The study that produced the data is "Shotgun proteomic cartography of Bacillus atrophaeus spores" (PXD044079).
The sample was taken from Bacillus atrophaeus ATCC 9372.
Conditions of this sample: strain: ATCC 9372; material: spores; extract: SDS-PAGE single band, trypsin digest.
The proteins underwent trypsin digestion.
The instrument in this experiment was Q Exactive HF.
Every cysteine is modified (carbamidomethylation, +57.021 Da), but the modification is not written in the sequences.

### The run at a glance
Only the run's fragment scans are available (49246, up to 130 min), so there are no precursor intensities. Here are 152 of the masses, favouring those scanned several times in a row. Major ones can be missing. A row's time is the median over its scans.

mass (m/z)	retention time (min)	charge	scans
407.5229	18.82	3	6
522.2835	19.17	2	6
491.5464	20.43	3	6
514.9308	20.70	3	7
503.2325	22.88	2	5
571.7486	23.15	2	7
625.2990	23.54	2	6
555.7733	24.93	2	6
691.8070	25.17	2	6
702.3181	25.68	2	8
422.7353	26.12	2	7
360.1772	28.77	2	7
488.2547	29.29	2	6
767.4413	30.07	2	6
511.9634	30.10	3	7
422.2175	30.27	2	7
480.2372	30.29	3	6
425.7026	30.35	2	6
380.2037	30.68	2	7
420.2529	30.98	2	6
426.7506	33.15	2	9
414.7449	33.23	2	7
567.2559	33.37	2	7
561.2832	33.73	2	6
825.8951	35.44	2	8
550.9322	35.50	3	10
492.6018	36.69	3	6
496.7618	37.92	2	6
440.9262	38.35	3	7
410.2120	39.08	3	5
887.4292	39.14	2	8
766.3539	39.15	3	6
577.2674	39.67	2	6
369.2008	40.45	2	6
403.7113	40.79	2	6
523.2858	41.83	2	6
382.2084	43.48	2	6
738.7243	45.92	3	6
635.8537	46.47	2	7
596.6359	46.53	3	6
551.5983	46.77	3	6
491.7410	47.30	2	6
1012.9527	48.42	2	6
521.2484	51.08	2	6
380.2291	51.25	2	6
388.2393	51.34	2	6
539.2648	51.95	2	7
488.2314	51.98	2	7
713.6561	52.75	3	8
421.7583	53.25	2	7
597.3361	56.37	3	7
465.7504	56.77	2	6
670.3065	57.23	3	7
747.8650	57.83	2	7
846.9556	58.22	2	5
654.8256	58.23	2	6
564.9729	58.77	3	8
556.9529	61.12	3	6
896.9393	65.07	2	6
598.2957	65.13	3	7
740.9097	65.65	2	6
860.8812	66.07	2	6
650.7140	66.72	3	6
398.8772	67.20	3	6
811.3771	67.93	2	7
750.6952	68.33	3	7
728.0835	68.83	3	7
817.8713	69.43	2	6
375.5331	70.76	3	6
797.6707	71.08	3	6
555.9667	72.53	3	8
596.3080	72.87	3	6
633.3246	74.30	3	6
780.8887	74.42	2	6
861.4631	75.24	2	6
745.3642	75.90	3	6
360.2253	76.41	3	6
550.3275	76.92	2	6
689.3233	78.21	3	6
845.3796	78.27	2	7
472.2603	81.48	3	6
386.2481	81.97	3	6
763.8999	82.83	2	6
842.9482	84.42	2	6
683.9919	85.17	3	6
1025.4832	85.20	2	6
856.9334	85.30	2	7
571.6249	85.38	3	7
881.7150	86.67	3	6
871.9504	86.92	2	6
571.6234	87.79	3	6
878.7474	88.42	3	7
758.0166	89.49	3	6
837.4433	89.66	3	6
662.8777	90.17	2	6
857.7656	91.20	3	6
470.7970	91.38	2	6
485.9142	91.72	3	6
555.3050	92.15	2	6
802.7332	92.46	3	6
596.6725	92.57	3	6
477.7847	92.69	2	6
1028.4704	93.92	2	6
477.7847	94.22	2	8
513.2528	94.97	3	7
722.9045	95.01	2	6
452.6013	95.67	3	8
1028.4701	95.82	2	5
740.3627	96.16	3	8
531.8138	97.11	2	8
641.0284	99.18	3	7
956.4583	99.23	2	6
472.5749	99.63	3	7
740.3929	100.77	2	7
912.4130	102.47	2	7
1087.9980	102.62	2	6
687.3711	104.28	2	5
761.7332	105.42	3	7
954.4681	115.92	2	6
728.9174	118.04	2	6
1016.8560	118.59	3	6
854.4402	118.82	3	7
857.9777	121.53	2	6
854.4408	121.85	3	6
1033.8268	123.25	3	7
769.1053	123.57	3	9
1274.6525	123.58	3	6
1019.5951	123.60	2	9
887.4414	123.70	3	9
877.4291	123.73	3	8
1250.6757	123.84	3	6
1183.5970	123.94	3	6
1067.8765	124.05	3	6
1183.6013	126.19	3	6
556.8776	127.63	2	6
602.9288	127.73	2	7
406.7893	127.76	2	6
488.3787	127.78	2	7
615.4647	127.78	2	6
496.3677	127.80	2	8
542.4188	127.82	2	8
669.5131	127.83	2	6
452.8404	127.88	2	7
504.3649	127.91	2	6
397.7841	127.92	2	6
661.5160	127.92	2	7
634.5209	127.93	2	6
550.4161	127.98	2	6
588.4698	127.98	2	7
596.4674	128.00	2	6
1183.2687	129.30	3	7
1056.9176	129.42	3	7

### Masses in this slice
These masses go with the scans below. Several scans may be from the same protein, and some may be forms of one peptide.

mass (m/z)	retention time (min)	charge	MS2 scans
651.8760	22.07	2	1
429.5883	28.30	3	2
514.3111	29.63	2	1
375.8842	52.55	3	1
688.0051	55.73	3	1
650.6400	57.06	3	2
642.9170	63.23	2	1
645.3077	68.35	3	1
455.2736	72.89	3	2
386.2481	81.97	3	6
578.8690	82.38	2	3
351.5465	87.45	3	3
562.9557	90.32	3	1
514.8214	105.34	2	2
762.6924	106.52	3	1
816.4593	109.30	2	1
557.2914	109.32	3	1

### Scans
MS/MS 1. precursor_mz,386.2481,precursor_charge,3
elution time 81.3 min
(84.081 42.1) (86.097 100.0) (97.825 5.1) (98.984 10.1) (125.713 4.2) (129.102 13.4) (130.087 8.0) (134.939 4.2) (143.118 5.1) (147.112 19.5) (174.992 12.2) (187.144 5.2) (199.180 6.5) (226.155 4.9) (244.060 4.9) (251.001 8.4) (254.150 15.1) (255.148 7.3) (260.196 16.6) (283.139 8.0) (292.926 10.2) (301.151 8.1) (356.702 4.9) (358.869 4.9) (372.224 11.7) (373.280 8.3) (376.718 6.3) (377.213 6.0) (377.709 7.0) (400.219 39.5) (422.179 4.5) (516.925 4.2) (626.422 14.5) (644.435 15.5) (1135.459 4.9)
Labelled peaks: y1 at 147.112 | y2 at 260.196 | y3 at 373.280 | y3(2+) at 187.144 | y6 at 644.435 | b3 at 301.151 | b4 at 400.219 | y1-H2O at 129.102 | y1-NH3 at 130.087 | y6-H2O at 626.422 | b3-H2O at 283.139 | a4 at 372.224 | imm(K-NH3) at 84.081 | imm(L/I) at 86.097
Plausible peptides:
  KGDVLGTLILK (99%)
Protein: serine-type D-Ala-D-Ala carboxypeptidase (BATR1942_10020, A0ABM5LYH5)

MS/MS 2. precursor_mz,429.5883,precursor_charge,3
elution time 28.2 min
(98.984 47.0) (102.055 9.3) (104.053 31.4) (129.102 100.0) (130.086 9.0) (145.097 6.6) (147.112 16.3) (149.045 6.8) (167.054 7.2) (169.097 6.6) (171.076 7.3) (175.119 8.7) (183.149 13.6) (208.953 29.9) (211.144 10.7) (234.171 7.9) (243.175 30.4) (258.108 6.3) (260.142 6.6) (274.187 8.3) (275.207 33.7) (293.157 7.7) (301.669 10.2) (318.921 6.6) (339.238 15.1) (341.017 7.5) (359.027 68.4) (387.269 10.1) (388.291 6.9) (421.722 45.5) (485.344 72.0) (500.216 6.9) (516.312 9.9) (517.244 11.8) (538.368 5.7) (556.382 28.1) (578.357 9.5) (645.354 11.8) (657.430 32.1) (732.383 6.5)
Labelled peaks: y1 at 147.112 | y2 at 275.207 | y3 at 388.291 | y4 at 485.344 | y4(2+) at 243.175 | y5 at 556.382 | y6 at 657.430 | y10(2+) at 578.357 | b2 at 260.142 | b4 at 517.244 | y1-H2O at 129.102 | y1-NH3 at 130.086 | b4-NH3 at 500.216 | int(PIK) at 339.238 | imm(E) at 102.055 | imm(M) at 104.053
Plausible peptides:
  MKEQITAPIKK (99%)
Protein: serine-type D-Ala-D-Ala carboxypeptidase (BATR1942_10020, A0ABM5LYH5)

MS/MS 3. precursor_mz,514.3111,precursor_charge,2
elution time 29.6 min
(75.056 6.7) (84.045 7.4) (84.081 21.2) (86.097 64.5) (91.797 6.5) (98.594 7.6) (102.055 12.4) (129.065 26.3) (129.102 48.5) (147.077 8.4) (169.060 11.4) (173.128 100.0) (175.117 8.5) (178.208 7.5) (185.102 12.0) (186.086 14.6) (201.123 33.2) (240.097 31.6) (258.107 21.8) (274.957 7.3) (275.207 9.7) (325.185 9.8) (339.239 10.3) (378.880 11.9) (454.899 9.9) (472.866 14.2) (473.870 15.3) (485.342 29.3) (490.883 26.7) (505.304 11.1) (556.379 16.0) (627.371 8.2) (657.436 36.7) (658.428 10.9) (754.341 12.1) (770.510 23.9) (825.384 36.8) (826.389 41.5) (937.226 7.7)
Relative to scan 2, this peptide measures about 259.14 Da lighter. The peaks in common include that scan's y2, y4 and y5. Shifted by that mass: that scan's b4 to 258.107 (b2 here).
Labelled peaks: y2 at 275.207 | y4 at 485.342 | y5 at 556.379 | y7 at 770.510 | b2 at 258.107 | y1-H2O at 129.102 | b2-H2O at 240.097 | a1 at 102.055 | precursor-H2O(2+) at 505.304 | int(PIK) at 339.239 | imm(E-H2O) at 84.045 | imm(K-NH3) at 84.081 | imm(L/I) at 86.097
Plausible peptides:
  EQITAPIKK (99%)
Protein: serine-type D-Ala-D-Ala carboxypeptidase (BATR1942_10020, A0ABM5LYH5)

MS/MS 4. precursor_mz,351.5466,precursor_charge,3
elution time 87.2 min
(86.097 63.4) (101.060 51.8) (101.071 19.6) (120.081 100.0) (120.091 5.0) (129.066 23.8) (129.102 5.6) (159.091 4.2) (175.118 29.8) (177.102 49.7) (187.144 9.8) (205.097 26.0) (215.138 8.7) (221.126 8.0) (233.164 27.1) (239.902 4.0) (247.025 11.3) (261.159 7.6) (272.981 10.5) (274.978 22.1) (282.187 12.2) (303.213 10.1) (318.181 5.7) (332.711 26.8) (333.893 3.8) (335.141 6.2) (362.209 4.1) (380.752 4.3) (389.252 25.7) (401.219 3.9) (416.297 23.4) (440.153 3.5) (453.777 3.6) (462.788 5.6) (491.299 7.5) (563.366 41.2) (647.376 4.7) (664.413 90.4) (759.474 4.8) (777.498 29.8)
Labelled peaks: y1 at 175.118 | y2 at 303.213 | y3 at 416.297 | y4 at 563.366 | y4(2+) at 282.187 | y5 at 664.413 | y5(2+) at 332.711 | y6 at 777.498 | y6(2+) at 389.252 | y7(2+) at 462.788 | y8(2+) at 491.299 | b2 at 129.066 | y7-H2O(2+) at 453.777 | a2 at 101.071 | int(GF-CO) at 177.102 | int(LT-CO) at 187.144 | int(GF) at 205.097 | int(LT) at 215.138 | int(FL-CO) at 233.164 | int(FL) at 261.159 | int(GFL) at 318.181 | int(FLT) at 362.209 | imm(L/I) at 86.097 | imm(F) at 120.081
Plausible peptides:
  AGFLTFLKR (99%)
Protein: serine-type D-Ala-D-Ala carboxypeptidase (BATR1942_10020, A0ABM5LYH5)

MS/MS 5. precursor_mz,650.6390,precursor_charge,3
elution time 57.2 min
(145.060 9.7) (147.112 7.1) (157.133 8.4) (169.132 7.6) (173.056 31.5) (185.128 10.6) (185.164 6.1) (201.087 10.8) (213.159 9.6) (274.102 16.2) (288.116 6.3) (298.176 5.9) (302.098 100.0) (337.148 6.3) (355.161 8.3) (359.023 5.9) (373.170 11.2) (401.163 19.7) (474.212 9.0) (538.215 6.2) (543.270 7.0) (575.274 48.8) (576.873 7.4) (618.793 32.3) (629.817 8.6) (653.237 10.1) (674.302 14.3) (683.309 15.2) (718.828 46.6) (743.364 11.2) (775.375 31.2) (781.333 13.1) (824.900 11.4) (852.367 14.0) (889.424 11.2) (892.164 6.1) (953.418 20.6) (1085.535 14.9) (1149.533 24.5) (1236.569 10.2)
Labelled peaks: y1 at 147.112 | y4 at 538.215 | y5 at 653.237 | y6 at 781.333 | y7 at 852.367 | y8 at 953.418 | y10 at 1149.533 | y10(2+) at 575.274 | y11 at 1236.569 | y11(2+) at 618.793 | y12(2+) at 683.309 | y13(2+) at 718.828 | y14(2+) at 775.375 | y15(2+) at 824.900 | y16(2+) at 889.424 | b2 at 173.056 | b3 at 302.098 | b4 at 401.163 | y10-CH4SO at 1085.535 | y10-CH4SO(2+) at 543.270 | y12-H2O(2+) at 674.302 | a2 at 145.060 | a3 at 274.102 | a4 at 373.170 | int(LA-CO) at 157.133 | int(LA) at 185.128 | int(VL-CO) at 185.164 | int(AE) at 201.087 | int(VL) at 213.159 | int(AES) at 288.116 | int(PVT) at 298.176
Plausible peptides:
  DGEVLAESPVTAKDDM(ox)EK (99%)
Protein: serine-type D-Ala-D-Ala carboxypeptidase (BATR1942_10020, A0ABM5LYH5)

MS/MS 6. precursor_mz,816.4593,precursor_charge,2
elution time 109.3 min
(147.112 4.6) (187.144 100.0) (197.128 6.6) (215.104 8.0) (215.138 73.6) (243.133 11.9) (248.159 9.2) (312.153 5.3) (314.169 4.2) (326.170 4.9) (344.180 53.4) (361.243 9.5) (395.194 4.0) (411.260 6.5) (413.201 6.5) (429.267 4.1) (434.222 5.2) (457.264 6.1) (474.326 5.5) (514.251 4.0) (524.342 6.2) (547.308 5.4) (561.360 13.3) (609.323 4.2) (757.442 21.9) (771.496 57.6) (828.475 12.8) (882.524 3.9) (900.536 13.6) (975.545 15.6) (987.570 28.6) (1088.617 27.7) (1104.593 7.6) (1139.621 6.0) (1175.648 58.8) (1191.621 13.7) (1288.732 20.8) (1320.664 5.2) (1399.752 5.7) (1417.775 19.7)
Labelled peaks: y1 at 147.112 | y2 at 248.159 | y3 at 361.243 | y4 at 474.326 | y5 at 561.360 | y7 at 771.496 | y8 at 900.536 | y9 at 987.570 | y10 at 1088.617 | y11 at 1175.648 | y12 at 1288.732 | y13 at 1417.775 | b2 at 215.138 | b3 at 344.180 | b4 at 457.264 | y8-H2O at 882.524 | y13-H2O at 1399.752 | b2-H2O at 197.128 | b3-H2O at 326.170 | a2 at 187.144 | a4 at 429.267 | int(IE) at 243.133 | int(PISL) at 411.260 | int(PISLL) at 524.342
Plausible peptides:
  TIELSTSEPISLLTK (99%)
Protein: serine-type D-Ala-D-Ala carboxypeptidase (BATR1942_10020, A0ABM5LYH5)
Probably mixed in: VDVESEFAPIIGTEK/2 at m/z 817.42, with b2 at 215.104 | b3 at 314.169 | y4 at 434.222 | y5 at 547.308 | y7 at 757.442 | y8 at 828.475 | y9 at 975.545 | y10 at 1104.593 | y11 at 1191.621 | y12 at 1320.664

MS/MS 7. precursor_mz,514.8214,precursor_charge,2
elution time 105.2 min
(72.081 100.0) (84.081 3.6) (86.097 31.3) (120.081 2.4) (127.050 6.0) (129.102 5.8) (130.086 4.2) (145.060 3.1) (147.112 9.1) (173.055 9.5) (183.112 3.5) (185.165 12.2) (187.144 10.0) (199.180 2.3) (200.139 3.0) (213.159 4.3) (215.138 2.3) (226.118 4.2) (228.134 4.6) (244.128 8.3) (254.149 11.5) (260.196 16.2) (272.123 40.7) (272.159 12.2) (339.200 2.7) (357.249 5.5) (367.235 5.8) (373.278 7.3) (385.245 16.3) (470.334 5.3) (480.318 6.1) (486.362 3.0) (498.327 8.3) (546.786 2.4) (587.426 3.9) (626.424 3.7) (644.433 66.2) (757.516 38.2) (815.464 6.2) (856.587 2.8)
Against scan 1, this peptide measures about 128.09 Da lighter. Recurring here: scan 1's y1, y2, y3 and y6. Moved by the same mass: that scan's b3 to 173.055 (b2 here), b4 to 272.123 (b3 here).
Labelled peaks: y1 at 147.112 | y2 at 260.196 | y3 at 373.278 | y4 at 486.362 | y6 at 644.433 | y7 at 757.516 | y8 at 856.587 | b2 at 173.055 | b3 at 272.123 | y1-H2O at 129.102 | y1-NH3 at 130.086 | y6-H2O at 626.424 | a2 at 145.060 | a3 at 244.128 | int(VL-CO) at 185.165 | int(TL-CO) at 187.144 | int(VL) at 213.159 | int(TL) at 215.138 | int(LGT-H2O) at 254.149 | int(LGT) at 272.159 | int(LGTL) at 385.245 | imm(V) at 72.081 | imm(K-NH3) at 84.081 | imm(L/I) at 86.097
Plausible peptides:
  GDVLGTLILK (99%)
Protein: serine-type D-Ala-D-Ala carboxypeptidase (BATR1942_10020, A0ABM5LYH5)

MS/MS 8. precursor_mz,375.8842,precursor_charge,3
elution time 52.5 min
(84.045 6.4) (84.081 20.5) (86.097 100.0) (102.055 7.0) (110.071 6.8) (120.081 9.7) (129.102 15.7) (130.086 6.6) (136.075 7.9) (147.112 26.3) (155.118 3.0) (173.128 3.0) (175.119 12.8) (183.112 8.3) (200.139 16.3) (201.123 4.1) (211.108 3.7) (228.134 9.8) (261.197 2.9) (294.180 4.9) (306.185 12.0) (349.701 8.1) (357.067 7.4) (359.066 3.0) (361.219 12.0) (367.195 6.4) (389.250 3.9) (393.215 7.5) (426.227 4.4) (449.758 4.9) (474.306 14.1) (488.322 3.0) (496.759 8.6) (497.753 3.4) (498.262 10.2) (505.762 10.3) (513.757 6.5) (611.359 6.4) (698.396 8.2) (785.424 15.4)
Labelled peaks: y1 at 175.119 | y3 at 361.219 | y4 at 474.306 | y5 at 611.359 | y5(2+) at 306.185 | y6 at 698.396 | y6(2+) at 349.701 | y7 at 785.424 | y7(2+) at 393.215 | y8(2+) at 449.758 | b2 at 228.134 | b2-NH3 at 211.108 | b5-NH3 at 498.262 | a2 at 200.139 | int(LS-CO) at 173.128 | int(LS-H2O) at 183.112 | int(LS) at 201.123 | imm(L/I) at 86.097 | imm(H) at 110.071
Plausible peptides:
  LNLSSHISVR (99%)
Protein: YqfN (BATR1942_10900, A0ABN3ZFR3)

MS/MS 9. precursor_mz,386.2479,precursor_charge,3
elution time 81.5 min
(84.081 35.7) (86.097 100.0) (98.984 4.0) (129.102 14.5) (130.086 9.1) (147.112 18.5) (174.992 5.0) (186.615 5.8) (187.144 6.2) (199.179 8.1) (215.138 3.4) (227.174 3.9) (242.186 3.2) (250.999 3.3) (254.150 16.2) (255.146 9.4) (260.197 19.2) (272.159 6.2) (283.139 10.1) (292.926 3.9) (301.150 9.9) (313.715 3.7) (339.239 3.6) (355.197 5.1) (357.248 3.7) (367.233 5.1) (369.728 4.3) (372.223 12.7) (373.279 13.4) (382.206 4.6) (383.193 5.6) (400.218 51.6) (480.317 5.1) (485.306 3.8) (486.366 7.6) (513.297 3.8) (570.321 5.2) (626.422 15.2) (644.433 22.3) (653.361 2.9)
The same precursor as scan 1 and at about the same time. Recurring here: scan 1's b3, b4, y1, y2, y3, y3(2+) and y6.
Labelled peaks: y1 at 147.112 | y2 at 260.197 | y3 at 373.279 | y3(2+) at 187.144 | y4 at 486.366 | y6 at 644.433 | b3 at 301.150 | b4 at 400.218 | b5 at 513.297 | b6 at 570.321 | y1-H2O at 129.102 | y1-NH3 at 130.086 | y2-H2O at 242.186 | y6-H2O at 626.422 | y6-H2O(2+) at 313.715 | b3-H2O at 283.139 | b4-H2O at 382.206 | b4-NH3 at 383.193 | b7-H2O at 653.361 | a4 at 372.223 | a5 at 485.306 | int(LI-CO) at 199.179 | int(TL) at 215.138 | int(LI) at 227.174 | int(LGT-H2O) at 254.150 | int(LGT) at 272.159 | imm(K-NH3) at 84.081 | imm(L/I) at 86.097
Plausible peptides:
  KGDVLGTLILK (99%)
Protein: serine-type D-Ala-D-Ala carboxypeptidase (BATR1942_10020, A0ABM5LYH5)

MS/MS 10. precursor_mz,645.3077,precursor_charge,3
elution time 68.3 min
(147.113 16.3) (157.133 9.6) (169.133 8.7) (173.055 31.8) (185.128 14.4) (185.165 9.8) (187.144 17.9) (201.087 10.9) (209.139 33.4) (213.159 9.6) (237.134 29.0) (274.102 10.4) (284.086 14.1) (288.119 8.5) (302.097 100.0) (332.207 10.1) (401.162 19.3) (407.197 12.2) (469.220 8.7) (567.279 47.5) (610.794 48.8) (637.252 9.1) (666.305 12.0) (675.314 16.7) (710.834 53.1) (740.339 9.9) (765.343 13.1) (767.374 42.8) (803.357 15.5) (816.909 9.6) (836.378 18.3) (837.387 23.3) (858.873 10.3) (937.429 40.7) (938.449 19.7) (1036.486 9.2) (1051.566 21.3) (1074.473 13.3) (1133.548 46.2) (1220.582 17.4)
Compared with scan 5, the neutral mass is about 15.99 Da lighter. The peaks in common include that scan's b2, b3, b4 and y1. Moved by the same mass: that scan's y5 to 637.252, y6 to 765.343, y7 to 836.378, y8 to 937.429, y10 to 1133.548.
Labelled peaks: y1 at 147.113 | y3 at 407.197 | y5 at 637.252 | y6 at 765.343 | y7 at 836.378 | y8 at 937.429 | y8(2+) at 469.220 | y10 at 1133.548 | y10(2+) at 567.279 | y11 at 1220.582 | y11(2+) at 610.794 | y12(2+) at 675.314 | y13(2+) at 710.834 | y14(2+) at 767.374 | y15(2+) at 816.909 | b2 at 173.055 | b3 at 302.097 | b4 at 401.162 | y12-H2O(2+) at 666.305 | b3-H2O at 284.086 | a3 at 274.102 | int(LA-CO) at 157.133 | int(LA) at 185.128 | int(VL-CO) at 185.165 | int(AE) at 201.087 | int(VL) at 213.159 | int(AES) at 288.119
Plausible peptides:
  DGEVLAESPVTAKDDMEK (99%)
Protein: serine-type D-Ala-D-Ala carboxypeptidase (BATR1942_10020, A0ABM5LYH5)

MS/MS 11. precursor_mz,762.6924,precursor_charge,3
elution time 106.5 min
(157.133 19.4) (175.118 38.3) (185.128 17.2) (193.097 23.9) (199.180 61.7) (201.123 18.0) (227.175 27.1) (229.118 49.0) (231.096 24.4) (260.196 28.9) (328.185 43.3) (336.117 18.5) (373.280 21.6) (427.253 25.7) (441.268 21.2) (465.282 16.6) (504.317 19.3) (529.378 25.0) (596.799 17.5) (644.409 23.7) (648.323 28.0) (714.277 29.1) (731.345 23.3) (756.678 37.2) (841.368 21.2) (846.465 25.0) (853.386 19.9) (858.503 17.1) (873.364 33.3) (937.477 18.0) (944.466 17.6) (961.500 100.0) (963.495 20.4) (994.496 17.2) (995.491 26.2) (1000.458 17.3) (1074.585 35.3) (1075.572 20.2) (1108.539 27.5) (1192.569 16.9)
Labelled peaks: none
Plausible peptides: no reliable match

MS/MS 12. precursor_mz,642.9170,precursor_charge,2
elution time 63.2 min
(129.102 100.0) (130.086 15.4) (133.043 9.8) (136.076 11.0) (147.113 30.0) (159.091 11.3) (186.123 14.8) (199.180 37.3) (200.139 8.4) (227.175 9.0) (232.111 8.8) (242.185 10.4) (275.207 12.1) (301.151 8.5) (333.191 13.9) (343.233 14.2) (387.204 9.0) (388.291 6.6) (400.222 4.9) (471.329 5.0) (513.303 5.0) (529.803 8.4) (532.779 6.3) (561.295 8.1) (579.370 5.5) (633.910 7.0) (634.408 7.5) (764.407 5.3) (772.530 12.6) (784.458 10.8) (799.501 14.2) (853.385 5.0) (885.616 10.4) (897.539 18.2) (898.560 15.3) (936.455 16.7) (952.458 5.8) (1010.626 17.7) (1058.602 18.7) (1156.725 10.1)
Against scan 1, the neutral mass is about 128.10 Da heavier. Recurring here: scan 1's b3, b4 and y1. Moved by the same mass: scan 1's y2 to 388.291 (y3 here), y6 to 772.530 (y7 here).
Labelled peaks: y1 at 147.113 | y2 at 275.207 | y3 at 388.291 | y7 at 772.530 | y8 at 885.616 | y11 at 1156.725 | b2 at 186.123 | b3 at 301.151 | b4 at 400.222 | b5 at 513.303 | b8 at 784.458 | b9 at 897.539 | b10 at 1010.626 | y1-H2O at 129.102 | y1-NH3 at 130.086 | precursor-H2O(2+) at 633.910 | precursor-NH3(2+) at 634.408
Plausible peptides:
  KGDVLGTLILKK (99%)
Protein: serine-type D-Ala-D-Ala carboxypeptidase (BATR1942_10020, A0ABM5LYH5)
Probably mixed in: YGKGDGFGAVWK/2 at m/z 642.82, with y2 at 333.191 | y7 at 764.407 | b9 at 853.385 | y9 at 936.455 | b10 at 952.458

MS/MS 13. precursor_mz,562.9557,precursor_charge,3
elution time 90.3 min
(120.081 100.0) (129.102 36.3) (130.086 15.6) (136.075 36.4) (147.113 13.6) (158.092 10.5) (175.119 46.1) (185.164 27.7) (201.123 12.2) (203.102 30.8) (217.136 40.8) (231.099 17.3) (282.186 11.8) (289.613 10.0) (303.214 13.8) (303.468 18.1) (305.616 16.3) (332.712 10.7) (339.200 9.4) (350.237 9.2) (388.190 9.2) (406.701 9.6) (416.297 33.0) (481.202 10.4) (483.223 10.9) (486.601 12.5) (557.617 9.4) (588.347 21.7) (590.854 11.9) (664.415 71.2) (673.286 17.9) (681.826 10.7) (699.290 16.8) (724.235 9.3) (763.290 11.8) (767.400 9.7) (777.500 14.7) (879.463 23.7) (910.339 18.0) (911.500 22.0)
Compared with scan 4, the neutral mass is about 634.23 Da heavier. The peaks in common include that scan's y1, y2, y3, y4(2+), y5, y5(2+) and y6. Shifted by that mass: that scan's b2 to 763.290 (b7 here).
Labelled peaks: y1 at 175.119 | y2 at 303.214 | y3 at 416.297 | y4(2+) at 282.186 | y5 at 664.415 | y5(2+) at 332.712 | y6 at 777.500 | y10(2+) at 590.854 | b7 at 763.290 | y1-NH3 at 158.092 | b7-CH4SO at 699.290 | imm(F) at 120.081
Plausible peptides:
  DDM(ox)EKAGFLTFLKR (99%)
Protein: serine-type D-Ala-D-Ala carboxypeptidase (BATR1942_10020, A0ABM5LYH5)

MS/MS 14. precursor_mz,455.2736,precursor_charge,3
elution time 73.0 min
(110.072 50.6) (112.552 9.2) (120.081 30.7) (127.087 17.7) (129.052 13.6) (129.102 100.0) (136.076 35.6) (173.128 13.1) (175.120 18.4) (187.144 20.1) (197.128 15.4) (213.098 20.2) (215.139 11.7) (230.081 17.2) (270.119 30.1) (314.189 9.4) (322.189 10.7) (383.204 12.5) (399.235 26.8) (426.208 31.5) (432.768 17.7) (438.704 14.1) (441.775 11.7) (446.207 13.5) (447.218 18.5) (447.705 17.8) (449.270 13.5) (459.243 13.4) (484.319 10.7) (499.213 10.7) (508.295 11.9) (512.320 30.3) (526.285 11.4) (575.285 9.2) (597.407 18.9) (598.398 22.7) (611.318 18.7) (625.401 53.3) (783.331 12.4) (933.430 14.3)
Labelled peaks: y2 at 213.098 | y3 at 270.119 | y4 at 383.204 | y6 at 611.318 | b3 at 399.235 | b4 at 512.320 | b5 at 625.401 | b7(2+) at 441.775 | b2-NH3(2+) at 127.087 | b7-H2O(2+) at 432.768 | a5 at 597.407 | precursor-H2O(3+) at 449.270 | imm(H) at 110.072
Plausible peptides:
  RIELLKEVIGHG (99%)
Protein: YqfN (BATR1942_10900, A0ABN3ZFR3)

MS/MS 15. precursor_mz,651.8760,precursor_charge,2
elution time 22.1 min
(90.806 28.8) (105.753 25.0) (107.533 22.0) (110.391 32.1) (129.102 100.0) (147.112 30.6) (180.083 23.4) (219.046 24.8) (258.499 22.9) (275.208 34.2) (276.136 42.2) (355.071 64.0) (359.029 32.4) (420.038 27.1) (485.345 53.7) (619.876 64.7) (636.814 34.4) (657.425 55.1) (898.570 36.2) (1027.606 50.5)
Compared with scan 2, the neutral mass is about 15.99 Da heavier. The peaks in common include that scan's y1, y2, y4 and y6. Shifted by that mass: scan 2's b2 to 276.136.
Labelled peaks: y1 at 147.112 | y2 at 275.208 | y4 at 485.345 | y6 at 657.425 | y8 at 898.570 | y9 at 1027.606 | b2 at 276.136 | y1-H2O at 129.102 | precursor-CH4SO(2+) at 619.876
Plausible peptides:
  M(ox)KEQITAPIKK (99%)
Protein: serine-type D-Ala-D-Ala carboxypeptidase (BATR1942_10020, A0ABM5LYH5)

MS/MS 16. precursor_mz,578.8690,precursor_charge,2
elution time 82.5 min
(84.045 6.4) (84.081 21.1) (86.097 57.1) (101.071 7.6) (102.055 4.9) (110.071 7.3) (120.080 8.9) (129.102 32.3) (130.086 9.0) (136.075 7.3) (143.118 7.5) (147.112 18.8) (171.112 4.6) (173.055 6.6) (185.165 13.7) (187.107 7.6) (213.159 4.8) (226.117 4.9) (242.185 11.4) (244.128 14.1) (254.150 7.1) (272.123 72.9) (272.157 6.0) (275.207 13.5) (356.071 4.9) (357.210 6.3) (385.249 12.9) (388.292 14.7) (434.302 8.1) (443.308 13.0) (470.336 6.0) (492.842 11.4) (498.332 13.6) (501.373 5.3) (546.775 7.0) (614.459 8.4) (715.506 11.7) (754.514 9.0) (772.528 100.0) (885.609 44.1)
Against scan 7, the neutral mass is about 128.10 Da heavier. Recurring here: scan 7's b2, b3 and y1. Shifted by that mass: scan 7's y2 to 388.292 (y3 here), y3 to 501.373 (y4 here), y4 to 614.459 (y5 here), y6 to 772.528 (y7 here), y7 to 885.609 (y8 here).
Labelled peaks: y1 at 147.112 | y2 at 275.207 | y3 at 388.292 | y4 at 501.373 | y5 at 614.459 | y6 at 715.506 | y7 at 772.528 | y8 at 885.609 | y8(2+) at 443.308 | y9(2+) at 492.842 | b2 at 173.055 | b3 at 272.123 | y1-H2O at 129.102 | y1-NH3 at 130.086 | y7-H2O at 754.514 | y8-H2O(2+) at 434.302 | a3 at 244.128 | int(LG-CO) at 143.118 | int(LG) at 171.112 | int(VL-CO) at 185.165 | int(VL) at 213.159 | int(LK) at 242.185 | int(LGT-H2O) at 254.150 | int(LGT) at 272.157 | imm(K-NH3) at 84.081 | imm(L/I) at 86.097
Plausible peptides:
  GDVLGTLILKK (99%)
Protein: serine-type D-Ala-D-Ala carboxypeptidase (BATR1942_10020, A0ABM5LYH5)

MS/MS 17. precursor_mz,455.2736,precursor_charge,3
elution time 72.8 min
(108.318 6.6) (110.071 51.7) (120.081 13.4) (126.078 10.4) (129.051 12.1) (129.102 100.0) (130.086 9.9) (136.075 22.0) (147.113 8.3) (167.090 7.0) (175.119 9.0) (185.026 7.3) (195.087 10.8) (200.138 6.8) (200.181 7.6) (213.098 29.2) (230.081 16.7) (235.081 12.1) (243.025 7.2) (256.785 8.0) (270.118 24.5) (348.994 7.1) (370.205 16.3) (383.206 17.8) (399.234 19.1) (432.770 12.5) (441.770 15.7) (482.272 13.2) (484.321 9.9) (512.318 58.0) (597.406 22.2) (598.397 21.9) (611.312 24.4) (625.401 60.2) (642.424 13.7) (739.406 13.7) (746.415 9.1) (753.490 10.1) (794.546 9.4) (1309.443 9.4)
Same precursor as scan 14 and at about the same time. Recurring here: scan 14's b3, b4, b5, b7(2+), y2, y3, y4 and y6.
Labelled peaks: y2 at 213.098 | y3 at 270.118 | y4 at 383.206 | y5 at 482.272 | y6 at 611.312 | y7 at 739.406 | y7(2+) at 370.205 | b3 at 399.234 | b4 at 512.318 | b5 at 625.401 | b6 at 753.490 | b7(2+) at 441.770 | y2-H2O at 195.087 | b7-H2O(2+) at 432.770 | a4 at 484.321 | a5 at 597.406 | imm(H) at 110.071
Plausible peptides:
  RIELLKEVIGHG (99%)
Protein: YqfN (BATR1942_10900, A0ABN3ZFR3)

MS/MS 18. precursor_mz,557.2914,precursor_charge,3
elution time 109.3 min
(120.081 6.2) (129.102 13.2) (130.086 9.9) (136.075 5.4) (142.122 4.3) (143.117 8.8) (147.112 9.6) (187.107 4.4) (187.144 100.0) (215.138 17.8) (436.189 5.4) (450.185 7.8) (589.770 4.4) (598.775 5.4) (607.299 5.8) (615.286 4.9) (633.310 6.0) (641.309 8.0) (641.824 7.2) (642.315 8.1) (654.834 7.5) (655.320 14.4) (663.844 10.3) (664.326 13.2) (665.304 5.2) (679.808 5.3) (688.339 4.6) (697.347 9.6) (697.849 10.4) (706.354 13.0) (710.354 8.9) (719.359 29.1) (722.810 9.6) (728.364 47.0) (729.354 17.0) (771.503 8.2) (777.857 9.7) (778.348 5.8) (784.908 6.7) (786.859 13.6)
Labelled peaks: y1 at 147.112 | y7 at 771.503 | y11(2+) at 607.299 | y12(2+) at 663.844 | y13(2+) at 728.364 | y14(2+) at 784.908 | b2 at 215.138 | y1-H2O at 129.102 | y1-NH3 at 130.086 | y12-H2O(2+) at 654.834 | y13-H2O(2+) at 719.359 | a2 at 187.144
Plausible peptides:
  TIELSTSEPISLLTK with a calcium ion in place of two protons (+37.947 Da) (unlocalised) (40%)
Protein: serine-type D-Ala-D-Ala carboxypeptidase (BATR1942_10020, A0ABM5LYH5), if the peptide is right

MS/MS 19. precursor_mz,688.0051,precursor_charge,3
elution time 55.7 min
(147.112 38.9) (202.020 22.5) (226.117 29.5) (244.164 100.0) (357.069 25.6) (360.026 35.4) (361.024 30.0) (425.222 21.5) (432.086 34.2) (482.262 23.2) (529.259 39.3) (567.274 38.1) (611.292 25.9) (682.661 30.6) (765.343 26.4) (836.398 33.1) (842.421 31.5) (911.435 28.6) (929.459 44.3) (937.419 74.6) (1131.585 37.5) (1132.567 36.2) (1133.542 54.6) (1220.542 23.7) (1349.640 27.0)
Relative to scan 10, the neutral mass is about 128.09 Da heavier. Recurring here: that scan's y1, y6, y8, y10 and y10(2+). Shifted by that mass: scan 10's b4 to 529.259 (b5 here).
Labelled peaks: y1 at 147.112 | y6 at 765.343 | y8 at 937.419 | y10 at 1133.542 | y10(2+) at 567.274 | y12 at 1349.640 | b5 at 529.259 | b8 at 842.421 | b9 at 929.459 | b2-H2O at 226.117 | b9-H2O at 911.435
Plausible peptides:
  KDGEVLAESPVTAKDDMEK (90%)
Protein: serine-type D-Ala-D-Ala carboxypeptidase (BATR1942_10020, A0ABM5LYH5)

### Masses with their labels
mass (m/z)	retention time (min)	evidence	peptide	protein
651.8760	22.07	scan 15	M(ox)KEQITAPIKK	serine-type D-Ala-D-Ala carboxypeptidase (A0ABM5LYH5)
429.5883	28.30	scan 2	MKEQITAPIKK	serine-type D-Ala-D-Ala carboxypeptidase (A0ABM5LYH5)
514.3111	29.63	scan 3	EQITAPIKK	serine-type D-Ala-D-Ala carboxypeptidase (A0ABM5LYH5)
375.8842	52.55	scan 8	LNLSSHISVR	YqfN (A0ABN3ZFR3)
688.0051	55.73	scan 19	KDGEVLAESPVTAKDDMEK	serine-type D-Ala-D-Ala carboxypeptidase (A0ABM5LYH5)
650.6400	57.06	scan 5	DGEVLAESPVTAKDDM(ox)EK	serine-type D-Ala-D-Ala carboxypeptidase (A0ABM5LYH5)
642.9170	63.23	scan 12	KGDVLGTLILKK	serine-type D-Ala-D-Ala carboxypeptidase (A0ABM5LYH5)
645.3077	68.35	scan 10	DGEVLAESPVTAKDDMEK	serine-type D-Ala-D-Ala carboxypeptidase (A0ABM5LYH5)
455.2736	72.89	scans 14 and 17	RIELLKEVIGHG	YqfN (A0ABN3ZFR3)
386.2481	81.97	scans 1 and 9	KGDVLGTLILK	serine-type D-Ala-D-Ala carboxypeptidase (A0ABM5LYH5)
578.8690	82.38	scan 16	GDVLGTLILKK	serine-type D-Ala-D-Ala carboxypeptidase (A0ABM5LYH5)
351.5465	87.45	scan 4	AGFLTFLKR	serine-type D-Ala-D-Ala carboxypeptidase (A0ABM5LYH5)
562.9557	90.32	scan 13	DDM(ox)EKAGFLTFLKR	serine-type D-Ala-D-Ala carboxypeptidase (A0ABM5LYH5)
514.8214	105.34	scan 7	GDVLGTLILK	serine-type D-Ala-D-Ala carboxypeptidase (A0ABM5LYH5)
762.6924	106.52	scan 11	not assigned	-
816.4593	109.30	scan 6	TIELSTSEPISLLTK	serine-type D-Ala-D-Ala carboxypeptidase (A0ABM5LYH5)
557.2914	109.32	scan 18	TIELSTSEPISLLTK + a calcium ion in place of two protons (+37.947 Da) (site open) (only a guess)	serine-type D-Ala-D-Ala carboxypeptidase (A0ABM5LYH5), if the peptide is right

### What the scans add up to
- Scans 1, 2, 3, 4, 5, 6, 7, 9, 10, 12, 13, 15, 16 and 19: 11 peptides of serine-type D-Ala-D-Ala carboxypeptidase (BATR1942_10020, A0ABM5LYH5). These scans cover residues 304-318 and 332-380 of its 389 residues. Scan 18 may belong here too.
- Scans 8, 14 and 17: 2 peptides of YqfN (BATR1942_10900, A0ABN3ZFR3). These scans cover residues 73-82 and 234-245 of its 245 residues.